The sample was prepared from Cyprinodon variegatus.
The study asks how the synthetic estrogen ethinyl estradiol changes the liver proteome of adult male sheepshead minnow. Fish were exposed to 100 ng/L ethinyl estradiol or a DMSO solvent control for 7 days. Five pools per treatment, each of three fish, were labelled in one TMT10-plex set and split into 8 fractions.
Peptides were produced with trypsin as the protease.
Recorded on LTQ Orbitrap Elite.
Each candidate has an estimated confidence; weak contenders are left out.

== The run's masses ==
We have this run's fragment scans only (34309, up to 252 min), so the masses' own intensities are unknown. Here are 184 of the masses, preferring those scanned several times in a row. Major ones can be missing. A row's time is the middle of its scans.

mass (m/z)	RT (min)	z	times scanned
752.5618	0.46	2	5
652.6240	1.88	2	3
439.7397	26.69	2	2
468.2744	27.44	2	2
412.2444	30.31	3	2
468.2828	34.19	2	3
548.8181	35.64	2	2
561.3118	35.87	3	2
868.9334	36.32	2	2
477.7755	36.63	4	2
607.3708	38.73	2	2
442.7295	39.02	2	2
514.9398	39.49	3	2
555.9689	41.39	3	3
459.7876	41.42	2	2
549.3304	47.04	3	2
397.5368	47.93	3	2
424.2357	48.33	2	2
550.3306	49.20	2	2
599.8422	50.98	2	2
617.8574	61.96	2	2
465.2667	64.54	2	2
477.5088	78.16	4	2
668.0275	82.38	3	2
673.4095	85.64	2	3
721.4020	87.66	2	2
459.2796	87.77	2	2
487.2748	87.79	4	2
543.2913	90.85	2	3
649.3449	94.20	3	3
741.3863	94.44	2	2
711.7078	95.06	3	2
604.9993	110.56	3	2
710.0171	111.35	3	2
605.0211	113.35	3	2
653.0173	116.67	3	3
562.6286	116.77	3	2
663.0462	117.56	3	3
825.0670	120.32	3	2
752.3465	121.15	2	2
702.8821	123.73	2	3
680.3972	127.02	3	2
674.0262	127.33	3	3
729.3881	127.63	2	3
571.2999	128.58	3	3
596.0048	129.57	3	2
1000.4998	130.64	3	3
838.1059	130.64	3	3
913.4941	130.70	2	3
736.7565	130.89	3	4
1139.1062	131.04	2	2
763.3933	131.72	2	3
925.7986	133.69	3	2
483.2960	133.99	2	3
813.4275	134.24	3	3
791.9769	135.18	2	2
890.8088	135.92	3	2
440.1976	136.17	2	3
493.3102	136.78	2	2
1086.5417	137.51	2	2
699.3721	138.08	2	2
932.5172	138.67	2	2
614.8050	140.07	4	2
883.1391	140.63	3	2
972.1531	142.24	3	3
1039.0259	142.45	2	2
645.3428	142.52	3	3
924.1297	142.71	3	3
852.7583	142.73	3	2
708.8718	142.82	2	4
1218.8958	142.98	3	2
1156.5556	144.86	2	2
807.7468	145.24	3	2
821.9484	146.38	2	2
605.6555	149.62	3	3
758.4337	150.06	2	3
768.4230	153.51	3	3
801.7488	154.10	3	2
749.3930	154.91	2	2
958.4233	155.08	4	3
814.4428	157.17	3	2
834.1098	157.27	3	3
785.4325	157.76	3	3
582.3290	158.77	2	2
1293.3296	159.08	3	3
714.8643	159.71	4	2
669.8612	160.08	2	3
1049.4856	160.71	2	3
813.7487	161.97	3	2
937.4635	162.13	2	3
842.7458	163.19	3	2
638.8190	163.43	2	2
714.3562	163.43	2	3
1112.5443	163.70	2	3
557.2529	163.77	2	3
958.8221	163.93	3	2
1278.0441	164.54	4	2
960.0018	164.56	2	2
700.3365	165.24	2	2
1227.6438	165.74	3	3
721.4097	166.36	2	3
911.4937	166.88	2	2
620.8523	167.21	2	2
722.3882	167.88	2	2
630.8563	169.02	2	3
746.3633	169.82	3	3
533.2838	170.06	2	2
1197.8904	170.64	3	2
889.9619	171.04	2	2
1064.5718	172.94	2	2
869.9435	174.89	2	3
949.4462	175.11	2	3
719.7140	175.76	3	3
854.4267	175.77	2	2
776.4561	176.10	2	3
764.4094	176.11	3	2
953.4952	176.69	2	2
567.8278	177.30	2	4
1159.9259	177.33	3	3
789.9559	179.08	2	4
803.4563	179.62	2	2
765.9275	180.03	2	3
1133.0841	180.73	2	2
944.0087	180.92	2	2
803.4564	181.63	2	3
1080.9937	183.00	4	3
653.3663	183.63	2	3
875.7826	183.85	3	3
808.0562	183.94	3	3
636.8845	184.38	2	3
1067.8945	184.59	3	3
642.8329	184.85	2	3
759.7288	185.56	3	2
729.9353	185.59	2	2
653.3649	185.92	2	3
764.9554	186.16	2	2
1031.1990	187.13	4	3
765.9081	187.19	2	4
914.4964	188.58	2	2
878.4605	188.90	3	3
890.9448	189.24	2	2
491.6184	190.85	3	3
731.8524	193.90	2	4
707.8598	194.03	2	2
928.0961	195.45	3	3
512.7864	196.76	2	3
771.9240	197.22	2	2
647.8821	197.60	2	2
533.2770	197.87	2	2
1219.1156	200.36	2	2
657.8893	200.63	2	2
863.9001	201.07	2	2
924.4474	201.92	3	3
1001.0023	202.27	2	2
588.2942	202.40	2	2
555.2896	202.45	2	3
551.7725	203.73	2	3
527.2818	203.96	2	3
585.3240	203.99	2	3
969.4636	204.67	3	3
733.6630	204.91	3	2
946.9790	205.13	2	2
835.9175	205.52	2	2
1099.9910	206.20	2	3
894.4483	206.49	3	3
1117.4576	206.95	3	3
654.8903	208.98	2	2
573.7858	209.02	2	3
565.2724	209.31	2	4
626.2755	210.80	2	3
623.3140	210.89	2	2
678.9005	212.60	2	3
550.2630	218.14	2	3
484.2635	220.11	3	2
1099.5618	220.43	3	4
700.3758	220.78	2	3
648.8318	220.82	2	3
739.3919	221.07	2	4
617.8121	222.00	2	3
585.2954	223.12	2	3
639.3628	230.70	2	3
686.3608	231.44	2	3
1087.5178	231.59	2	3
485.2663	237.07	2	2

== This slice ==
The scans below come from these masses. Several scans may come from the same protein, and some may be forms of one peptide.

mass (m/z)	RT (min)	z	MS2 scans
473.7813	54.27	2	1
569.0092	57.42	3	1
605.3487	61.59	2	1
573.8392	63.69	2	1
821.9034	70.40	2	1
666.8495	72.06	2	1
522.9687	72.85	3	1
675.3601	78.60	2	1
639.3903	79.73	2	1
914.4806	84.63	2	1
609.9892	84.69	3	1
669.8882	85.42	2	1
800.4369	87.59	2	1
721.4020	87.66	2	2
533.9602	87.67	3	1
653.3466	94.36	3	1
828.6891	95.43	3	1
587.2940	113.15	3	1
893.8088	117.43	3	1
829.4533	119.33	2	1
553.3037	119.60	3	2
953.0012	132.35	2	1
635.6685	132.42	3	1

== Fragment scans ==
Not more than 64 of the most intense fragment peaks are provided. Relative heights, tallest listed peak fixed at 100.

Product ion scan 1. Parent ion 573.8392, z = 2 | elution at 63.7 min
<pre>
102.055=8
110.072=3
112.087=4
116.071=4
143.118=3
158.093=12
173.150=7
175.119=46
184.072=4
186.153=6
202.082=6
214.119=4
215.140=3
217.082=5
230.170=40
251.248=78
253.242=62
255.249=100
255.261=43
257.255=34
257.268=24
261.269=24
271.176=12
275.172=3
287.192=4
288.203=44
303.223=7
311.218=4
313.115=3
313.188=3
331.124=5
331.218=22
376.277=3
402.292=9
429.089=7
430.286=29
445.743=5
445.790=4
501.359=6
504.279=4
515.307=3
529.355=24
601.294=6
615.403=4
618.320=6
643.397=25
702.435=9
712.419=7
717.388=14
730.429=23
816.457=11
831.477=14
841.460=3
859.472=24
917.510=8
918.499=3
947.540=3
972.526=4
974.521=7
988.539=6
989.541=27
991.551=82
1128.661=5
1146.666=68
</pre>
Best match: (+229.16)-TVVNSEIR
Confidence: secure, 99%
Source protein: UDP-glucose ceramide glucosyltransferase-like 1 (A0A3Q2CD61)
Annotation:
175.119 y1
288.203 y2
504.279 y4
618.320 y5
717.388 y6
816.457 y7
331.218 b1
430.286 b2
529.355 b3
643.397 b4
730.429 b5
859.472 b6
158.093 y1-NH3
271.176 y2-NH3
601.294 y5-NH3
712.419 b5-H2O
841.460 b6-H2O
303.223 a1
402.292 a2
501.359 a3
615.403 a4
702.435 a5
831.477 a6
1146.666 parent
313.115 int. NSE-H2O
313.188 int. VVN
331.124 int. NSE
102.055 Imm-E
112.087 Imm-R-NH3
230.170 whole tag

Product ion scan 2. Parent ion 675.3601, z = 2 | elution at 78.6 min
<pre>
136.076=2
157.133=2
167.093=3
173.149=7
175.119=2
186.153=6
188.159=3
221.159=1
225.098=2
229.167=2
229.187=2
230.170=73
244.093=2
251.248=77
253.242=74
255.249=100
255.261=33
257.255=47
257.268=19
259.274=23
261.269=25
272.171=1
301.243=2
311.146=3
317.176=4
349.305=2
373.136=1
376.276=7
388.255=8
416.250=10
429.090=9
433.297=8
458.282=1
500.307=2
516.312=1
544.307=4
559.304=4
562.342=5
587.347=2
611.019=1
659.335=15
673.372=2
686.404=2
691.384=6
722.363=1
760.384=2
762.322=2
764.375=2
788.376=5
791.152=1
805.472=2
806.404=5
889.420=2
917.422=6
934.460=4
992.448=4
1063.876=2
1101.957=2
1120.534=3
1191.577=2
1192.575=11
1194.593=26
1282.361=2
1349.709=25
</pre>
Best match: (+229.16)-WQDEEGK(+229.16)
Confidence: probable, 90%
Source protein: Large ribosomal subunit protein uL3 (A0A3Q2GKK8)
Annotation:
376.276 y1
433.297 y2
562.342 y3
691.384 y4
806.404 y5
934.460 y6
416.250 b1
544.307 b2
659.335 b3
788.376 b4
917.422 b5
673.372 y4-H2O
388.255 a1
516.312 a2
760.384 a4
889.420 a5
1349.709 parent
230.170 whole tag

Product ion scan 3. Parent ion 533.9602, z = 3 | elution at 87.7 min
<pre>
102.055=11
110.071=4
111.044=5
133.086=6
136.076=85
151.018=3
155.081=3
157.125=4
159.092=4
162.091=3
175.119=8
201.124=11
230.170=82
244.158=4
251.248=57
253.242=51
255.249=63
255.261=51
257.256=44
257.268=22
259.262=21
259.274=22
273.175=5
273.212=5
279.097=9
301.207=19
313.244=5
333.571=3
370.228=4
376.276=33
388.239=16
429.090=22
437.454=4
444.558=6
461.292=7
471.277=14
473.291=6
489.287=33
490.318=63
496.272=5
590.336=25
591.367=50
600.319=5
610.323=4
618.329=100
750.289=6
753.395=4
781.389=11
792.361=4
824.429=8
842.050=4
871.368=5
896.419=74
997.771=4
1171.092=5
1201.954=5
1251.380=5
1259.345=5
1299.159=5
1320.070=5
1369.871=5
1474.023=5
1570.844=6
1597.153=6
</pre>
Best match: (+229.16)-ASTEYDLTNK(+229.16)
Confidence: secure, 99%
Source protein: Large ribosomal subunit protein uL3 (A0A3Q2GKK8)
Annotation:
376.276 y1
490.318 y2
591.367 y3
301.207 b1
388.239 b2
489.287 b3
618.329 b4
781.389 b5
896.419 b6
473.291 y2-NH3
370.228 b2-H2O
471.277 b3-H2O
600.319 b4-H2O
273.212 a1
461.292 a3
590.336 a4
753.395 a5
279.097 int. YD
102.055 Imm-E
136.076 Imm-Y
230.170 whole tag

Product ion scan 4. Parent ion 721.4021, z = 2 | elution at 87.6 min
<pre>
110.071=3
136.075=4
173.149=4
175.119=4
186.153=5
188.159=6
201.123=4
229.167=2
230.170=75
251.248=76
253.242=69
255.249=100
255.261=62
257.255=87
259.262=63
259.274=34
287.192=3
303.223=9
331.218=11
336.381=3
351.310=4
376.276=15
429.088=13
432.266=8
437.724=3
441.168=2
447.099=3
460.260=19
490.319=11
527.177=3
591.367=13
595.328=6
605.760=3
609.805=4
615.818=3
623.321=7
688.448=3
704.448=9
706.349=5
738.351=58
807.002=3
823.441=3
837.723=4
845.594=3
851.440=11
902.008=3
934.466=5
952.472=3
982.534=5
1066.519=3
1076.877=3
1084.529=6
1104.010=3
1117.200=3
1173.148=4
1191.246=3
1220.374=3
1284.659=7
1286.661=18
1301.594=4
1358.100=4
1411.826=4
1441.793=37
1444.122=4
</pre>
Compared with scan 3, this peptide measures about 158.07 Da lighter. Shared peaks include scan 3's y1, y2 and y3. Moved by the same mass: that scan's b3 to 331.218 (b1 here), b4 to 460.260 (b2 here), b5 to 623.321 (b3 here), b6 to 738.351 (b4 here).
Best match: (+229.16)-TEYDLTNK(+229.16)
Confidence: secure, 99%
Source protein: Large ribosomal subunit protein uL3 (A0A3Q2GKK8)
Annotation:
376.276 y1
490.319 y2
591.367 y3
704.448 y4
982.534 y6
331.218 b1
460.260 b2
623.321 b3
738.351 b4
851.440 b5
952.472 b6
1066.519 b7
934.466 b6-H2O
303.223 a1
432.266 a2
595.328 a3
823.441 a5
1441.793 parent
136.075 Imm-Y
230.170 whole tag

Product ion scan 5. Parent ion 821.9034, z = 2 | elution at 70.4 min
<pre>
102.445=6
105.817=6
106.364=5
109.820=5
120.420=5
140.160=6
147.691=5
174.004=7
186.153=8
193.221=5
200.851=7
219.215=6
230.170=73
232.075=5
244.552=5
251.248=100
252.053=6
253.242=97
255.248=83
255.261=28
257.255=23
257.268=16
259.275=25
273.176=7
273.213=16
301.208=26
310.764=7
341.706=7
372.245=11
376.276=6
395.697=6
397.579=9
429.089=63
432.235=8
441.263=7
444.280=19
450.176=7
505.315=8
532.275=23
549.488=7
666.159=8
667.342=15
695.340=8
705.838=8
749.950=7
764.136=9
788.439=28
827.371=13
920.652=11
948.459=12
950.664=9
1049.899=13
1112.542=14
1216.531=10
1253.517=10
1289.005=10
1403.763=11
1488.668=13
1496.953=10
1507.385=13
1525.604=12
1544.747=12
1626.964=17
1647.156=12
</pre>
Best match: (+229.16)-AAC(+57.02)YC(+57.02)PGEEK(+229.16)
Confidence: probable, 90%
Source protein: Group XIIB secretory phospholipase A2-like protein (A0A3Q2CL93)
Annotation:
376.276 y1
505.315 y2
788.439 y5
948.459 y6
301.208 b1
372.245 b2
532.275 b3
695.340 b4
273.213 a1
667.342 a4
230.170 whole tag

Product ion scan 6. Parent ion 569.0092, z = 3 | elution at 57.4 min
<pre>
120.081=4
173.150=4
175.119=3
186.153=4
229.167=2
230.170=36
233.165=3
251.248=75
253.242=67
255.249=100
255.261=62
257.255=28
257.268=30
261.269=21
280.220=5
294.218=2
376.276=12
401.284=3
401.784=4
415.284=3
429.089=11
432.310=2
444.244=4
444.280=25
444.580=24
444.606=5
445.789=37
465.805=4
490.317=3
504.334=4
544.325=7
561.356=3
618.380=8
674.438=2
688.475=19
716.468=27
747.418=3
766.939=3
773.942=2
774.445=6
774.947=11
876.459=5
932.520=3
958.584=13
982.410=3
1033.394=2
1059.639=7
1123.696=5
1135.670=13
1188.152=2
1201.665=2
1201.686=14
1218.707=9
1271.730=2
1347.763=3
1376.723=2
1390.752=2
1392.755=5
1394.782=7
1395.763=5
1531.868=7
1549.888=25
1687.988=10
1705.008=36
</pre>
Best match: (+229.16)-K(+229.16)EIEENQK(+229.16)
Confidence: probable, 90%
Source protein: UDP-glucose ceramide glucosyltransferase-like 1 (A0A3Q2CD61)
Annotation:
376.276 y1
504.334 y2
618.380 y3
747.418 y4
876.459 y5
294.218 b1 2+
716.468 b2
415.284 b3 2+
958.584 b4
544.325 b5 2+
1201.686 b6
688.475 a2
1705.008 parent
230.170 whole tag

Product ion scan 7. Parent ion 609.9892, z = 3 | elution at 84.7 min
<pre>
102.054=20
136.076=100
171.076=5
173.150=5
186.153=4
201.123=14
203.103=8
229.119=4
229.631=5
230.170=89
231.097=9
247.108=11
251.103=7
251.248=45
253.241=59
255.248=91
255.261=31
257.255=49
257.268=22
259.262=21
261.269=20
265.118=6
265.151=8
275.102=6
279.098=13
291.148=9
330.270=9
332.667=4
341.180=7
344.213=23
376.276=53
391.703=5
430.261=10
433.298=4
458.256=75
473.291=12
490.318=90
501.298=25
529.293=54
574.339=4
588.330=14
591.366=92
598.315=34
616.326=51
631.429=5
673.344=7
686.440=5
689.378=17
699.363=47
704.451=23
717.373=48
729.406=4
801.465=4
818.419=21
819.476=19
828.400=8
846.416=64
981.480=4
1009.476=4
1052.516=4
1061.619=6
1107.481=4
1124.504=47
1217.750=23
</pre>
Against scan 3, this peptide measures about 228.09 Da heavier. Recurring here: scan 3's y1, y2 and y3. Shifted by that mass: that scan's b1 to 529.293 (b3 here), b2 to 616.326 (b4 here), b3 to 717.373 (b5 here), b4 to 846.416 (b6 here), b5 to 1009.476 (b7 here).
Best match: (+229.16)-NNASTEYDLTNK(+229.16)
Confidence: secure, 99%
Source protein: Large ribosomal subunit protein uL3 (A0A3Q2GKK8)
Annotation:
376.276 y1
490.318 y2
591.366 y3
704.451 y4
819.476 y5
344.213 b1
458.256 b2
529.293 b3
616.326 b4
717.373 b5
846.416 b6
1009.476 b7
1124.504 b8
473.291 y2-NH3
574.339 y3-NH3
686.440 y4-H2O
801.465 y5-H2O
598.315 b4-H2O
699.363 b5-H2O
828.400 b6-H2O
1107.481 b8-NH3
430.261 a2
501.298 a3
588.330 a4
689.378 a5
818.419 a6
981.480 a7
201.123 int. DL-CO
203.103 int. TE-CO
229.119 int. DL
231.097 int. TE
251.103 int. YD-CO
279.098 int. YD
102.054 Imm-E
136.076 Imm-Y
230.170 whole tag

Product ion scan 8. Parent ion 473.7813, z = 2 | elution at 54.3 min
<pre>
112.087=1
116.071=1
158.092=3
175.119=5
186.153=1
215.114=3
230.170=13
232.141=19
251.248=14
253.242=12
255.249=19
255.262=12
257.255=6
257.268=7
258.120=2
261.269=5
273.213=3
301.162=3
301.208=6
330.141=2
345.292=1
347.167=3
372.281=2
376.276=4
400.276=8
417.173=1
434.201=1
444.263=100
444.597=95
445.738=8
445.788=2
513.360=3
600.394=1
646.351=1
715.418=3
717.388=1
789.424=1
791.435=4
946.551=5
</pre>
Best match: (+229.16)-AVISN(+0.98)GR
Confidence: secure, 99%
Source protein: UDP-glucose ceramide glucosyltransferase-like 1 (A0A3Q2CD61)
Annotation:
175.119 y1
232.141 y2
347.167 y3
434.201 y4
646.351 y6
301.208 b1
400.276 b2
513.360 b3
600.394 b4
715.418 b5
158.092 y1-NH3
215.114 y2-NH3
330.141 y3-NH3
417.173 y4-NH3
273.213 a1
372.281 a2
946.551 parent
112.087 Imm-R-NH3
230.170 whole tag

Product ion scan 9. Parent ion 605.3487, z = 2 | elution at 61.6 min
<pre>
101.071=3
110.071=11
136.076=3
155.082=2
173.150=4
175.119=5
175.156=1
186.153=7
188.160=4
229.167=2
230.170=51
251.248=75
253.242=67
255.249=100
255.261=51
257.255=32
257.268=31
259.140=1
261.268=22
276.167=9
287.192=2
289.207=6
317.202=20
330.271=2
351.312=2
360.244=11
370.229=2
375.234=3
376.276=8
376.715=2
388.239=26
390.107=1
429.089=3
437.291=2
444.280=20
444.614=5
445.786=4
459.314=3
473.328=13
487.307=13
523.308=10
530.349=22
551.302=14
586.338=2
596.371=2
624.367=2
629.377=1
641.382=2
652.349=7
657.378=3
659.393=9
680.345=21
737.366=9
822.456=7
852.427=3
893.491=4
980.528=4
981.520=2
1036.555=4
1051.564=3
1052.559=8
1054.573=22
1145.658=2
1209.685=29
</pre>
Best match: (+229.16)-SAYEGPK(+229.16)
Confidence: secure, 99%
Source protein: UDP-glucose ceramide glucosyltransferase-like 1 (A0A3Q2CD61)
Annotation:
376.276 y1
473.328 y2
530.349 y3
659.393 y4
822.456 y5
893.491 y6
317.202 b1
388.239 b2
551.302 b3
680.345 b4
737.366 b5
641.382 y4-H2O
370.229 b2-H2O
289.207 a1
360.244 a2
523.308 a3
652.349 a4
1209.685 parent
136.076 Imm-Y
230.170 whole tag

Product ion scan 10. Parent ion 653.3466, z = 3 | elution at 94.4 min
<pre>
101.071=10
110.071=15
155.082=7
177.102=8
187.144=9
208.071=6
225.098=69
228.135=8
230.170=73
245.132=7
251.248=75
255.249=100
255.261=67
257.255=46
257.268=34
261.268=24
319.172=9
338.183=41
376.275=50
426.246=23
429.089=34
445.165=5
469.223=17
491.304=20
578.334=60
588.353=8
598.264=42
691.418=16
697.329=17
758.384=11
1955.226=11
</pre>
Best match: SHLMEVQLNGGTISDK(+229.16)
Confidence: secure, 99%
Source protein: Large ribosomal subunit protein uL3 (A0A3Q2GKK8)
Annotation:
376.275 y1
491.304 y2
578.334 y3
691.418 y4
225.098 b2
338.183 b3
469.223 b4
598.264 b5
697.329 b6
101.071 Imm-Q
110.071 Imm-H
230.170 whole tag

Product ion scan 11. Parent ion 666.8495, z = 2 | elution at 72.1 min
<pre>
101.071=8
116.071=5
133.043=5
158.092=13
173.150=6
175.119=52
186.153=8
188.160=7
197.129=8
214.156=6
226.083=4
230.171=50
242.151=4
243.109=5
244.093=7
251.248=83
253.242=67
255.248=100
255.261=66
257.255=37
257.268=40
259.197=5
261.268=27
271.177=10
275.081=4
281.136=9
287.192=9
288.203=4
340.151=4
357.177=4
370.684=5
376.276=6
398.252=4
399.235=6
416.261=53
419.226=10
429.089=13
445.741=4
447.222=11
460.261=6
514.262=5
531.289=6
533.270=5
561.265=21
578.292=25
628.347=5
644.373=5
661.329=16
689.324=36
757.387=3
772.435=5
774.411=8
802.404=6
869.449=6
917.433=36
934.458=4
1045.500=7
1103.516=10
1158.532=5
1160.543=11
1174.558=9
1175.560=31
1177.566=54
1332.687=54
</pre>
Best match: (+229.16)-GC(+57.02)NQLDQLR
Confidence: secure, 99%
Source protein: malate synthase (A0A3Q2C8C9)
Annotation:
175.119 y1
288.203 y2
416.261 y3
531.289 y4
644.373 y5
772.435 y6
287.192 b1
447.222 b2
561.265 b3
689.324 b4
802.404 b5
917.433 b6
1045.500 b7
158.092 y1-NH3
271.177 y2-NH3
398.252 y3-H2O
399.235 y3-NH3
514.262 y4-NH3
869.449 y7-NH3
259.197 a1
419.226 a2
533.270 a3
661.329 a4
774.411 a5
1332.687 parent
357.177 int. QLD
101.071 Imm-Q
133.043 Imm-C(cam)
230.171 whole tag

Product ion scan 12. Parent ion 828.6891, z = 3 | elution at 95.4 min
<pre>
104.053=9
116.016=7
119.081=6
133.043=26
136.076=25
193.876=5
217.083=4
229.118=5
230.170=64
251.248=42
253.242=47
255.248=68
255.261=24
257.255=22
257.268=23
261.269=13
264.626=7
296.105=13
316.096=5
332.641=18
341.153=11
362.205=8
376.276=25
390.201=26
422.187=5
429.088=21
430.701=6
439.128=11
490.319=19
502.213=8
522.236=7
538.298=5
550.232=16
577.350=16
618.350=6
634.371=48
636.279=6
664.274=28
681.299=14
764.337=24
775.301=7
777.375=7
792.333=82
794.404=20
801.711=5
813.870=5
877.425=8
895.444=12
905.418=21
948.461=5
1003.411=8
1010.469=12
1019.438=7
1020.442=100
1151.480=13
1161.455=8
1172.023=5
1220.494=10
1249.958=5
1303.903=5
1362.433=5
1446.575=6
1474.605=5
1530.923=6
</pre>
Best match: (+229.16)-C(+57.02)C(+57.02)NQLDMC(+57.02)YDTC(+57.02)GSNK(+229.16)
Confidence: secure, 99%
Source protein: Group XIIB secretory phospholipase A2-like protein (A0A3Q2CL93)
Annotation:
376.276 y1
490.319 y2
577.350 y3
634.371 y4
794.404 y5
895.444 y6
1010.469 y7
390.201 b1
550.232 b2
664.274 b3
792.333 b4
905.418 b5
1020.442 b6
1151.480 b7
777.375 y5-NH3
775.301 b4-NH3
1003.411 b6-NH3
362.205 a1
522.236 a2
636.279 a3
764.337 a4
877.425 a5
217.083 int. DT
229.118 int. LD
439.128 int. C(+57.02)YD
104.053 Imm-M
133.043 Imm-C(cam)
136.076 Imm-Y
230.170 whole tag

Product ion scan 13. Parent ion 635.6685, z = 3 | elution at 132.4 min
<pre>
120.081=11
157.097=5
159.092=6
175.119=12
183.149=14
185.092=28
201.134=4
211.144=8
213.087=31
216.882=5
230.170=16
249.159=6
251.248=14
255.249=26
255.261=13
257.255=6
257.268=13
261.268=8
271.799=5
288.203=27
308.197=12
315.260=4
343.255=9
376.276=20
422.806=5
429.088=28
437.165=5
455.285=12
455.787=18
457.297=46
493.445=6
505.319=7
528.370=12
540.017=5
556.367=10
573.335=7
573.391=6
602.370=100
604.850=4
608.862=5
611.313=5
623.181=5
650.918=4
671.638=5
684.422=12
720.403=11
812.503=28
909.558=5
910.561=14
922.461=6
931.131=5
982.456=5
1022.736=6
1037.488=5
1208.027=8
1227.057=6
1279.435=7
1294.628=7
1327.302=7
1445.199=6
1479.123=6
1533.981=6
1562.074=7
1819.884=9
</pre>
Best match: (+229.16)-LNVQPSDSDFAVDIR
Confidence: secure, 99%
Source protein: UDP-glucose ceramide glucosyltransferase-like 1 (A0A3Q2CD61)
Annotation:
175.119 y1
288.203 y2
573.335 y5
720.403 y6
922.461 y8
1037.488 y9
343.255 b1
457.297 b2
556.367 b3
684.422 b4
315.260 a1
528.370 a3
120.081 Imm-F
230.170 whole tag

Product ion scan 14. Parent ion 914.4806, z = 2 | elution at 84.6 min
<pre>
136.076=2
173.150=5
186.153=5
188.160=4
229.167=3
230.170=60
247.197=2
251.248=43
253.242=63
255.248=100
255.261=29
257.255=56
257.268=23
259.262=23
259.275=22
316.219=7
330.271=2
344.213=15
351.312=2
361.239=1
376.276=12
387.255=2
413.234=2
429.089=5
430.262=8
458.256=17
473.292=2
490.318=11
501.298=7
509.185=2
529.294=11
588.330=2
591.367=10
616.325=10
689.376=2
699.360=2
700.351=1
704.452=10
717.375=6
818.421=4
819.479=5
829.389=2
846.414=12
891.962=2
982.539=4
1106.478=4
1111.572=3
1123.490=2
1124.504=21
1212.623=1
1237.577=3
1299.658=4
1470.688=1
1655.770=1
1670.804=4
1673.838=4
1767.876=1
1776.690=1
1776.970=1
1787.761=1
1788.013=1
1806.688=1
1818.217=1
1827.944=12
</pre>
Same neutral mass as scan 7, at another charge and at about the same time. The peaks in common include scan 7's b5, b6, b8, y1, y2, y3, y4 and y5.
Best match: (+229.16)-NNASTEYDLTNK(+229.16)
Confidence: secure, 99%
Source protein: Large ribosomal subunit protein uL3 (A0A3Q2GKK8)
Annotation:
376.276 y1
490.318 y2
591.367 y3
704.452 y4
819.479 y5
982.539 y6
1212.623 y8
1299.658 y9
344.213 b1
458.256 b2
529.294 b3
616.325 b4
717.375 b5
846.414 b6
1124.504 b8
473.292 y2-NH3
699.360 b5-H2O
700.351 b5-NH3
829.389 b6-NH3
316.219 a1
430.262 a2
501.298 a3
588.330 a4
689.376 a5
818.421 a6
1827.944 parent
509.185 int. TEYD
136.076 Imm-Y
230.170 whole tag

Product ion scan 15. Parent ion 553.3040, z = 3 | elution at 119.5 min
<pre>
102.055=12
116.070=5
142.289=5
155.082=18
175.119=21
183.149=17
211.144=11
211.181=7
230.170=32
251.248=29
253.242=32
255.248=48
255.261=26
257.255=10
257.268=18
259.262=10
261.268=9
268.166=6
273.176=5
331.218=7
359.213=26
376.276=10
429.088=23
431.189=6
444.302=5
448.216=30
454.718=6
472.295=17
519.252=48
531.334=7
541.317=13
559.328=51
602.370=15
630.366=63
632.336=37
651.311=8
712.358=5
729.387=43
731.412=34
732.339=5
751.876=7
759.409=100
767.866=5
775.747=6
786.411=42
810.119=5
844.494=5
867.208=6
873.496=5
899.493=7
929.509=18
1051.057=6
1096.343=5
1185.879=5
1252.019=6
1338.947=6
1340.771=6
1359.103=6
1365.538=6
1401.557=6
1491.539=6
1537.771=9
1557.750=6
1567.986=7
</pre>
Best match: (+229.16)-ELSAELGPLAGSER
Confidence: secure, 99%
Source protein: malate synthase (A0A3Q2C8C9)
Annotation:
175.119 y1
448.216 y4
519.252 y5
632.336 y6
729.387 y7
786.411 y8
899.493 y9
359.213 b1
472.295 b2
559.328 b3
630.366 b4
759.409 b5
929.509 b7
431.189 y4-NH3
712.358 y7-NH3
541.317 b3-H2O
331.218 a1
444.302 a2
531.334 a3
602.370 a4
731.412 a5
155.082 int. GP
183.149 int. PL-CO
211.144 int. PL
268.166 int. LGP
102.055 Imm-E
230.170 whole tag

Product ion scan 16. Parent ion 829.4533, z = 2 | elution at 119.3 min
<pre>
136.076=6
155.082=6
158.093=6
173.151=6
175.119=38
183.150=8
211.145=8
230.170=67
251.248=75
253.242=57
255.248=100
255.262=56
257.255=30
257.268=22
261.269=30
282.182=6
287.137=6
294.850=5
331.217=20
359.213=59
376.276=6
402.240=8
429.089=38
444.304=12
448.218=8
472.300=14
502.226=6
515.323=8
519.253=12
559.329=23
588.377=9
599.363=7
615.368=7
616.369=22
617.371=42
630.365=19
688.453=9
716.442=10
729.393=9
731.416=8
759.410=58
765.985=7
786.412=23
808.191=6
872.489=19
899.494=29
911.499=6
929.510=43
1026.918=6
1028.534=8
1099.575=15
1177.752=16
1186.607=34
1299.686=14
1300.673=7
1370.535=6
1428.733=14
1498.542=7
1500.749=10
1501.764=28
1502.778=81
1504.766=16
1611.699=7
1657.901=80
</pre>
Same neutral mass as scan 15, in a different charge state and at about the same time. Recurring here: scan 15's b5, b7, y1, y4, y5, y7, y8 and y9.
Best match: (+229.16)-ELSAELGPLAGSER
Confidence: secure, 99%
Source protein: malate synthase (A0A3Q2C8C9)
Annotation:
175.119 y1
448.218 y4
519.253 y5
729.393 y7
786.412 y8
899.494 y9
1028.534 y10
1099.575 y11
1186.607 y12
1299.686 y13
359.213 b1
472.300 b2
559.329 b3
630.365 b4
759.410 b5
872.489 b6
929.510 b7
158.093 y1-NH3
287.137 y2-NH3
502.226 y5-NH3
911.499 b7-H2O
331.217 a1
444.304 a2
731.416 a5
1657.901 parent
282.182 int. PLA
230.170 whole tag

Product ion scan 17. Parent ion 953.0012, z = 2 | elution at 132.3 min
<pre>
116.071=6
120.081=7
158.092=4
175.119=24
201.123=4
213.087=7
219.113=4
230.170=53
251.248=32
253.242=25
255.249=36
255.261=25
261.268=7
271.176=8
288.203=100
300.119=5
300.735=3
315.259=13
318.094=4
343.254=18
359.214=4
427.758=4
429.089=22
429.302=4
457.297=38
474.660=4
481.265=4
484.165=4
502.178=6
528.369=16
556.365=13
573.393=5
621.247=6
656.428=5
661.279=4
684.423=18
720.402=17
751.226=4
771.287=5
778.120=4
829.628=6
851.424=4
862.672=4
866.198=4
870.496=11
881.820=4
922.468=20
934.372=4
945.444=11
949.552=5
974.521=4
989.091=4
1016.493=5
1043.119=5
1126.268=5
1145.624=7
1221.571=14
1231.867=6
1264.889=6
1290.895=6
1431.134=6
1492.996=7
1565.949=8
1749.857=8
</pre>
Same neutral mass as scan 13, at another charge and at about the same time. Recurring here: scan 13's b1, b2, b3, b4, y1, y2, y6 and y8.
Best match: (+229.16)-LNVQPSDSDFAVDIR
Confidence: secure, 99%
Source protein: UDP-glucose ceramide glucosyltransferase-like 1 (A0A3Q2CD61)
Annotation:
175.119 y1
288.203 y2
720.402 y6
922.468 y8
1221.571 y11
343.254 b1
457.297 b2
556.365 b3
684.423 b4
158.092 y1-NH3
271.176 y2-NH3
315.259 a1
429.302 a2
528.369 a3
656.428 a4
219.113 int. FA
300.119 int. PSD
318.094 int. DSD
502.178 int. PSDSD
120.081 Imm-F
230.170 whole tag

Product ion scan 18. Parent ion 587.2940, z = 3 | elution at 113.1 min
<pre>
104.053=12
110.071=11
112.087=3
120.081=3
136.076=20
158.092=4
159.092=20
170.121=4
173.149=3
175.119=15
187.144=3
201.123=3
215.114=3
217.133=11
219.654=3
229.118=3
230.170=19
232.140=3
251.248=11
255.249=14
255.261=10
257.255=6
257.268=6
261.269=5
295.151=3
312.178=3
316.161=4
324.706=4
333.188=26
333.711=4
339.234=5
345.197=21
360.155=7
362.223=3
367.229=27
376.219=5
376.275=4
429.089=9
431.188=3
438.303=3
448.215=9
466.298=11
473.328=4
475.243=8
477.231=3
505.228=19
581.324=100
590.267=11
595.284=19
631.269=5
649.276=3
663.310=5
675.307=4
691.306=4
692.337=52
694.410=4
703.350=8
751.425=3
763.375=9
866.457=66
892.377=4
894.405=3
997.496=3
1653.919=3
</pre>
Best match: (+229.16)-HVDIGDMAPFDTGR
Confidence: secure, 99%
Source protein: malate synthase (A0A3Q2C8C9)
Annotation:
175.119 y1
232.140 y2
333.188 y3
448.215 y4
595.284 y5
692.337 y6
763.375 y7
505.228 y9 2+
367.229 b1
466.298 b2
581.324 b3
694.410 b4
751.425 b5
376.219 b5 2+
866.457 b6
997.496 b7
158.092 y1-NH3
215.114 y2-NH3
316.161 y3-NH3
431.188 y4-NH3
675.307 y6-NH3
339.234 a1
438.303 a2
201.123 int. DI-CO
229.118 int. DI
360.155 int. PFD
104.053 Imm-M
110.071 Imm-H
112.087 Imm-R-NH3
120.081 Imm-F
230.170 whole tag

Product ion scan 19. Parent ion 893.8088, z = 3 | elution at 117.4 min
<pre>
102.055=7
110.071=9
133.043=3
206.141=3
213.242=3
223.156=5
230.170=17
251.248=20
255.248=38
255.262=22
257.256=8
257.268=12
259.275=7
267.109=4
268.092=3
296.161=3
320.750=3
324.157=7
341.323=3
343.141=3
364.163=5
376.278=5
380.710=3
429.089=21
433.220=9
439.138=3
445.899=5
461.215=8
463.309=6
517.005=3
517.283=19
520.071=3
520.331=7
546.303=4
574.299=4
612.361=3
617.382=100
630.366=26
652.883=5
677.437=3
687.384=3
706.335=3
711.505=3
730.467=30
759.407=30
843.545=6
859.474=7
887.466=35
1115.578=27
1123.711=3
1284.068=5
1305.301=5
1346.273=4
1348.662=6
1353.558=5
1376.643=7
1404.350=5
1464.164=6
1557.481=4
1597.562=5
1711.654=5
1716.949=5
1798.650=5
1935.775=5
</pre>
Best match: (+229.16)-GTELEQIDC(+57.02)TPPEHILPGSK(+229.16)
Confidence: secure, 99%
Source protein: Clustered mitochondria protein homolog (A0A3Q2E707)
Annotation:
376.278 y1
463.309 y2
520.331 y3
617.382 y4
730.467 y5
843.545 y6
517.283 b3
630.366 b4
759.407 b5
887.466 b6
1115.578 b8
1376.643 b10
612.361 b4-H2O
859.474 a6
1348.662 a10
267.109 int. EH
296.161 int. TPP
324.157 int. PPE
364.163 int. PEH
461.215 int. PPEH
574.299 int. PPEHI
687.384 int. PPEHIL
102.055 Imm-E
110.071 Imm-H
133.043 Imm-C(cam)
230.170 whole tag

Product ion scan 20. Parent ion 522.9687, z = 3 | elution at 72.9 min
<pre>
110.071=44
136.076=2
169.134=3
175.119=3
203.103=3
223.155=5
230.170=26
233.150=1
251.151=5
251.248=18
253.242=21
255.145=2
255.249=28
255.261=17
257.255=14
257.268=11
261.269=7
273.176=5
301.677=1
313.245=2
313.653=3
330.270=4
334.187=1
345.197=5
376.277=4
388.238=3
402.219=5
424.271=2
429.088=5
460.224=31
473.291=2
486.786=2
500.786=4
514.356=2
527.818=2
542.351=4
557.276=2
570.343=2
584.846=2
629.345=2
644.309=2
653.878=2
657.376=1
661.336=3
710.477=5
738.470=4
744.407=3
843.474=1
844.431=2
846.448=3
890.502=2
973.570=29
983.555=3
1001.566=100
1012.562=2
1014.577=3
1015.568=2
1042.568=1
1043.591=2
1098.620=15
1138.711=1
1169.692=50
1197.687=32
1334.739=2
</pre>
Best match: (+229.16)-DDPSK(+229.16)PVHLT
Confidence: secure, 99%
Source protein: Large ribosomal subunit protein uL3 (A0A3Q2GKK8)
Annotation:
233.150 y2
345.197 b1
460.224 b2
557.276 b3
644.309 b4
1001.566 b5
1098.620 b6
1197.687 b7
1334.739 b8
983.555 b5-H2O
973.570 a5
1169.692 a7
223.155 int. HL-CO
251.151 int. HL
334.187 int. PVH
542.351 int. PSK(+229.16)
657.376 int. DPSK(+229.16)
738.470 int. PSK(+229.16)PV
110.071 Imm-H
230.170 whole tag

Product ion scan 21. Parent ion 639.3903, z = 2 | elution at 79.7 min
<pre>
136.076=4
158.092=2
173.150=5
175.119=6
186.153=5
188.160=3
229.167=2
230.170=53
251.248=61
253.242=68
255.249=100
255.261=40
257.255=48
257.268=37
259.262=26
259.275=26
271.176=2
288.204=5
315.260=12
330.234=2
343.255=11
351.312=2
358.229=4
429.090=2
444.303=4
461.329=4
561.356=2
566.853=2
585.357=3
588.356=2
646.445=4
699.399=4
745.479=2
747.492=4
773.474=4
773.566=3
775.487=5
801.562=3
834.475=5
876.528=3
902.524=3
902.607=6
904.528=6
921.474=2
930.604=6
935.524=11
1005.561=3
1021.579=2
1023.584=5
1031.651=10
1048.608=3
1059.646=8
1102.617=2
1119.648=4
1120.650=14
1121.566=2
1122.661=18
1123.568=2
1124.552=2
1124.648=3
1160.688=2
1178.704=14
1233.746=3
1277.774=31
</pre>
Best match: (+229.16)-ITK(+229.16)EETV
Confidence: favoured, 80%
Other contenders: none of these [outside chance, 20%]
Source protein: Large ribosomal subunit protein uL3 (A0A3Q2GKK8), if the peptide is right
Annotation:
834.475 y5
935.524 y6
343.255 b1
444.303 b2
801.562 b3
930.604 b4
1059.646 b5
1160.688 b6
315.260 a1
773.566 a3
902.607 a4
1031.651 a5
1277.774 parent
230.170 whole tag

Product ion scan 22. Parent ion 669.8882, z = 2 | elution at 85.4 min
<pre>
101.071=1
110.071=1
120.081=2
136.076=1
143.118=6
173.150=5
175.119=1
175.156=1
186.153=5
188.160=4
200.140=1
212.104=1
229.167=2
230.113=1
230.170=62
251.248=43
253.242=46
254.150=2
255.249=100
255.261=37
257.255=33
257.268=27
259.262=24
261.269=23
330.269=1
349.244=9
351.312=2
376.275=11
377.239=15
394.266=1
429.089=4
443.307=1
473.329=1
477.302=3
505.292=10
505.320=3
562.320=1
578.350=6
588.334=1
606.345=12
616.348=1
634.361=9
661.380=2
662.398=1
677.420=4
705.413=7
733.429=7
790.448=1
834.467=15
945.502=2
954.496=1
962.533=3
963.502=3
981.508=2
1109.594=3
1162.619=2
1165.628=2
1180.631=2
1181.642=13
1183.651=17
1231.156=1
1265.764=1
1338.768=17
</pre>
Best match: (+229.16)-FQTVEEK(+229.16)
Confidence: secure, 99%
Source protein: Large ribosomal subunit protein uL3 (A0A3Q2GKK8)
Annotation:
376.275 y1
505.320 y2
634.361 y3
733.429 y4
962.533 y6
377.239 b1
505.292 b2
606.345 b3
705.413 b4
834.467 b5
963.502 b6
616.348 y3-H2O
588.334 b3-H2O
349.244 a1
477.302 a2
578.350 a3
677.420 a4
661.380 parent-NH3 2+
1338.768 parent
101.071 Imm-Q
120.081 Imm-F
230.170 whole tag

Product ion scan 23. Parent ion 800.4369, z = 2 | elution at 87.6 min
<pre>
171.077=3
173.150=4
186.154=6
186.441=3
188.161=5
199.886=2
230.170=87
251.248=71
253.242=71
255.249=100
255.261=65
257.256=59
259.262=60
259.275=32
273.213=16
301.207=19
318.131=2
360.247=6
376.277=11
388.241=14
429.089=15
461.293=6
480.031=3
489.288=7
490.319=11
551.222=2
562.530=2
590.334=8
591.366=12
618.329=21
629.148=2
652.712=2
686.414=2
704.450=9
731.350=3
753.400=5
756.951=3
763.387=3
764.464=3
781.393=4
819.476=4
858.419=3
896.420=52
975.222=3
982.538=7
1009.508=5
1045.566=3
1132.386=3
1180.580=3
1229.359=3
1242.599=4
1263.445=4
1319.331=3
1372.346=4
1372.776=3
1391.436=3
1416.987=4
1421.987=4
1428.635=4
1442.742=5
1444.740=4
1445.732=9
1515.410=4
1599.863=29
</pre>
The same neutral mass as scan 3, in a different charge state and at about the same time. Recurring here: that scan's b2, b3, b4, b5, b6, y1, y2 and y3.
Best match: (+229.16)-ASTEYDLTNK(+229.16)
Confidence: secure, 99%
Source protein: Large ribosomal subunit protein uL3 (A0A3Q2GKK8)
Annotation:
376.277 y1
490.319 y2
591.366 y3
704.450 y4
819.476 y5
982.538 y6
301.207 b1
388.241 b2
489.288 b3
618.329 b4
781.393 b5
896.420 b6
1009.508 b7
763.387 b5-H2O
273.213 a1
360.247 a2
461.293 a3
590.334 a4
753.400 a5
1599.863 parent
318.131 int. STE
230.170 whole tag

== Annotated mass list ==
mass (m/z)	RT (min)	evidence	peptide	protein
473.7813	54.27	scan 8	(+229.16)-AVISN(+0.98)GR	UDP-glucose ceramide glucosyltransferase-like 1 (A0A3Q2CD61)
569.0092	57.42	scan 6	(+229.16)-K(+229.16)EIEENQK(+229.16)	UDP-glucose ceramide glucosyltransferase-like 1 (A0A3Q2CD61)
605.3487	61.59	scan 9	(+229.16)-SAYEGPK(+229.16)	UDP-glucose ceramide glucosyltransferase-like 1 (A0A3Q2CD61)
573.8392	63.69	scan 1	(+229.16)-TVVNSEIR	UDP-glucose ceramide glucosyltransferase-like 1 (A0A3Q2CD61)
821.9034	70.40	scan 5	(+229.16)-AAC(+57.02)YC(+57.02)PGEEK(+229.16)	Group XIIB secretory phospholipase A2-like protein (A0A3Q2CL93)
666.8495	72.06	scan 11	(+229.16)-GC(+57.02)NQLDQLR	malate synthase (A0A3Q2C8C9)
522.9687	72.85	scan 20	(+229.16)-DDPSK(+229.16)PVHLT	Large ribosomal subunit protein uL3 (A0A3Q2GKK8)
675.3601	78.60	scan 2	(+229.16)-WQDEEGK(+229.16)	Large ribosomal subunit protein uL3 (A0A3Q2GKK8)
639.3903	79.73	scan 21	(+229.16)-ITK(+229.16)EETV (uncertain)	Large ribosomal subunit protein uL3 (A0A3Q2GKK8), if the peptide is right
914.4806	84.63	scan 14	(+229.16)-NNASTEYDLTNK(+229.16)	Large ribosomal subunit protein uL3 (A0A3Q2GKK8)
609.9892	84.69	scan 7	(+229.16)-NNASTEYDLTNK(+229.16)	Large ribosomal subunit protein uL3 (A0A3Q2GKK8)
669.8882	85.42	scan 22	(+229.16)-FQTVEEK(+229.16)	Large ribosomal subunit protein uL3 (A0A3Q2GKK8)
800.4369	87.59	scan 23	(+229.16)-ASTEYDLTNK(+229.16)	Large ribosomal subunit protein uL3 (A0A3Q2GKK8)
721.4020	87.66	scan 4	(+229.16)-TEYDLTNK(+229.16)	Large ribosomal subunit protein uL3 (A0A3Q2GKK8)
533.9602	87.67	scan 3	(+229.16)-ASTEYDLTNK(+229.16)	Large ribosomal subunit protein uL3 (A0A3Q2GKK8)
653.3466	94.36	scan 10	SHLMEVQLNGGTISDK(+229.16)	Large ribosomal subunit protein uL3 (A0A3Q2GKK8)
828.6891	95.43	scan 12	(+229.16)-C(+57.02)C(+57.02)NQLDMC(+57.02)YDTC(+57.02)GSNK(+229.16)	Group XIIB secretory phospholipase A2-like protein (A0A3Q2CL93)
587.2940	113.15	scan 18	(+229.16)-HVDIGDMAPFDTGR	malate synthase (A0A3Q2C8C9)
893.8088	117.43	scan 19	(+229.16)-GTELEQIDC(+57.02)TPPEHILPGSK(+229.16)	Clustered mitochondria protein homolog (A0A3Q2E707)
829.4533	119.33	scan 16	(+229.16)-ELSAELGPLAGSER	malate synthase (A0A3Q2C8C9)
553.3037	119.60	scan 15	(+229.16)-ELSAELGPLAGSER	malate synthase (A0A3Q2C8C9)
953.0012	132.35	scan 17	(+229.16)-LNVQPSDSDFAVDIR	UDP-glucose ceramide glucosyltransferase-like 1 (A0A3Q2CD61)
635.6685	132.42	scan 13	(+229.16)-LNVQPSDSDFAVDIR	UDP-glucose ceramide glucosyltransferase-like 1 (A0A3Q2CD61)

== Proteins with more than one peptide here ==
- Scans 1, 6, 8, 9, 13 and 17: 5 peptides of UDP-glucose ceramide glucosyltransferase-like 1 (A0A3Q2CD61). These scans cover residues 352-367, 429-443, 844-850 and 873-879 of its 1528 residues.
- Scans 2, 3, 4, 7, 10, 14, 20, 22 and 23: 7 peptides of Large ribosomal subunit protein uL3 (A0A3Q2GKK8). These scans cover residues 35-44, 137-143, 178-193, 301-312 and 379-385 of its 403 residues. Scan 21 may belong here too.
- Scans 5 and 12: 2 peptides of Group XIIB secretory phospholipase A2-like protein (A0A3Q2CL93). These scans cover residues 128-143 and 199-208 of its 211 residues.
- Scans 11, 15, 16 and 18: 3 peptides of malate synthase (A0A3Q2C8C9). These scans cover residues 86-99, 361-369 and 460-473 of its 528 residues.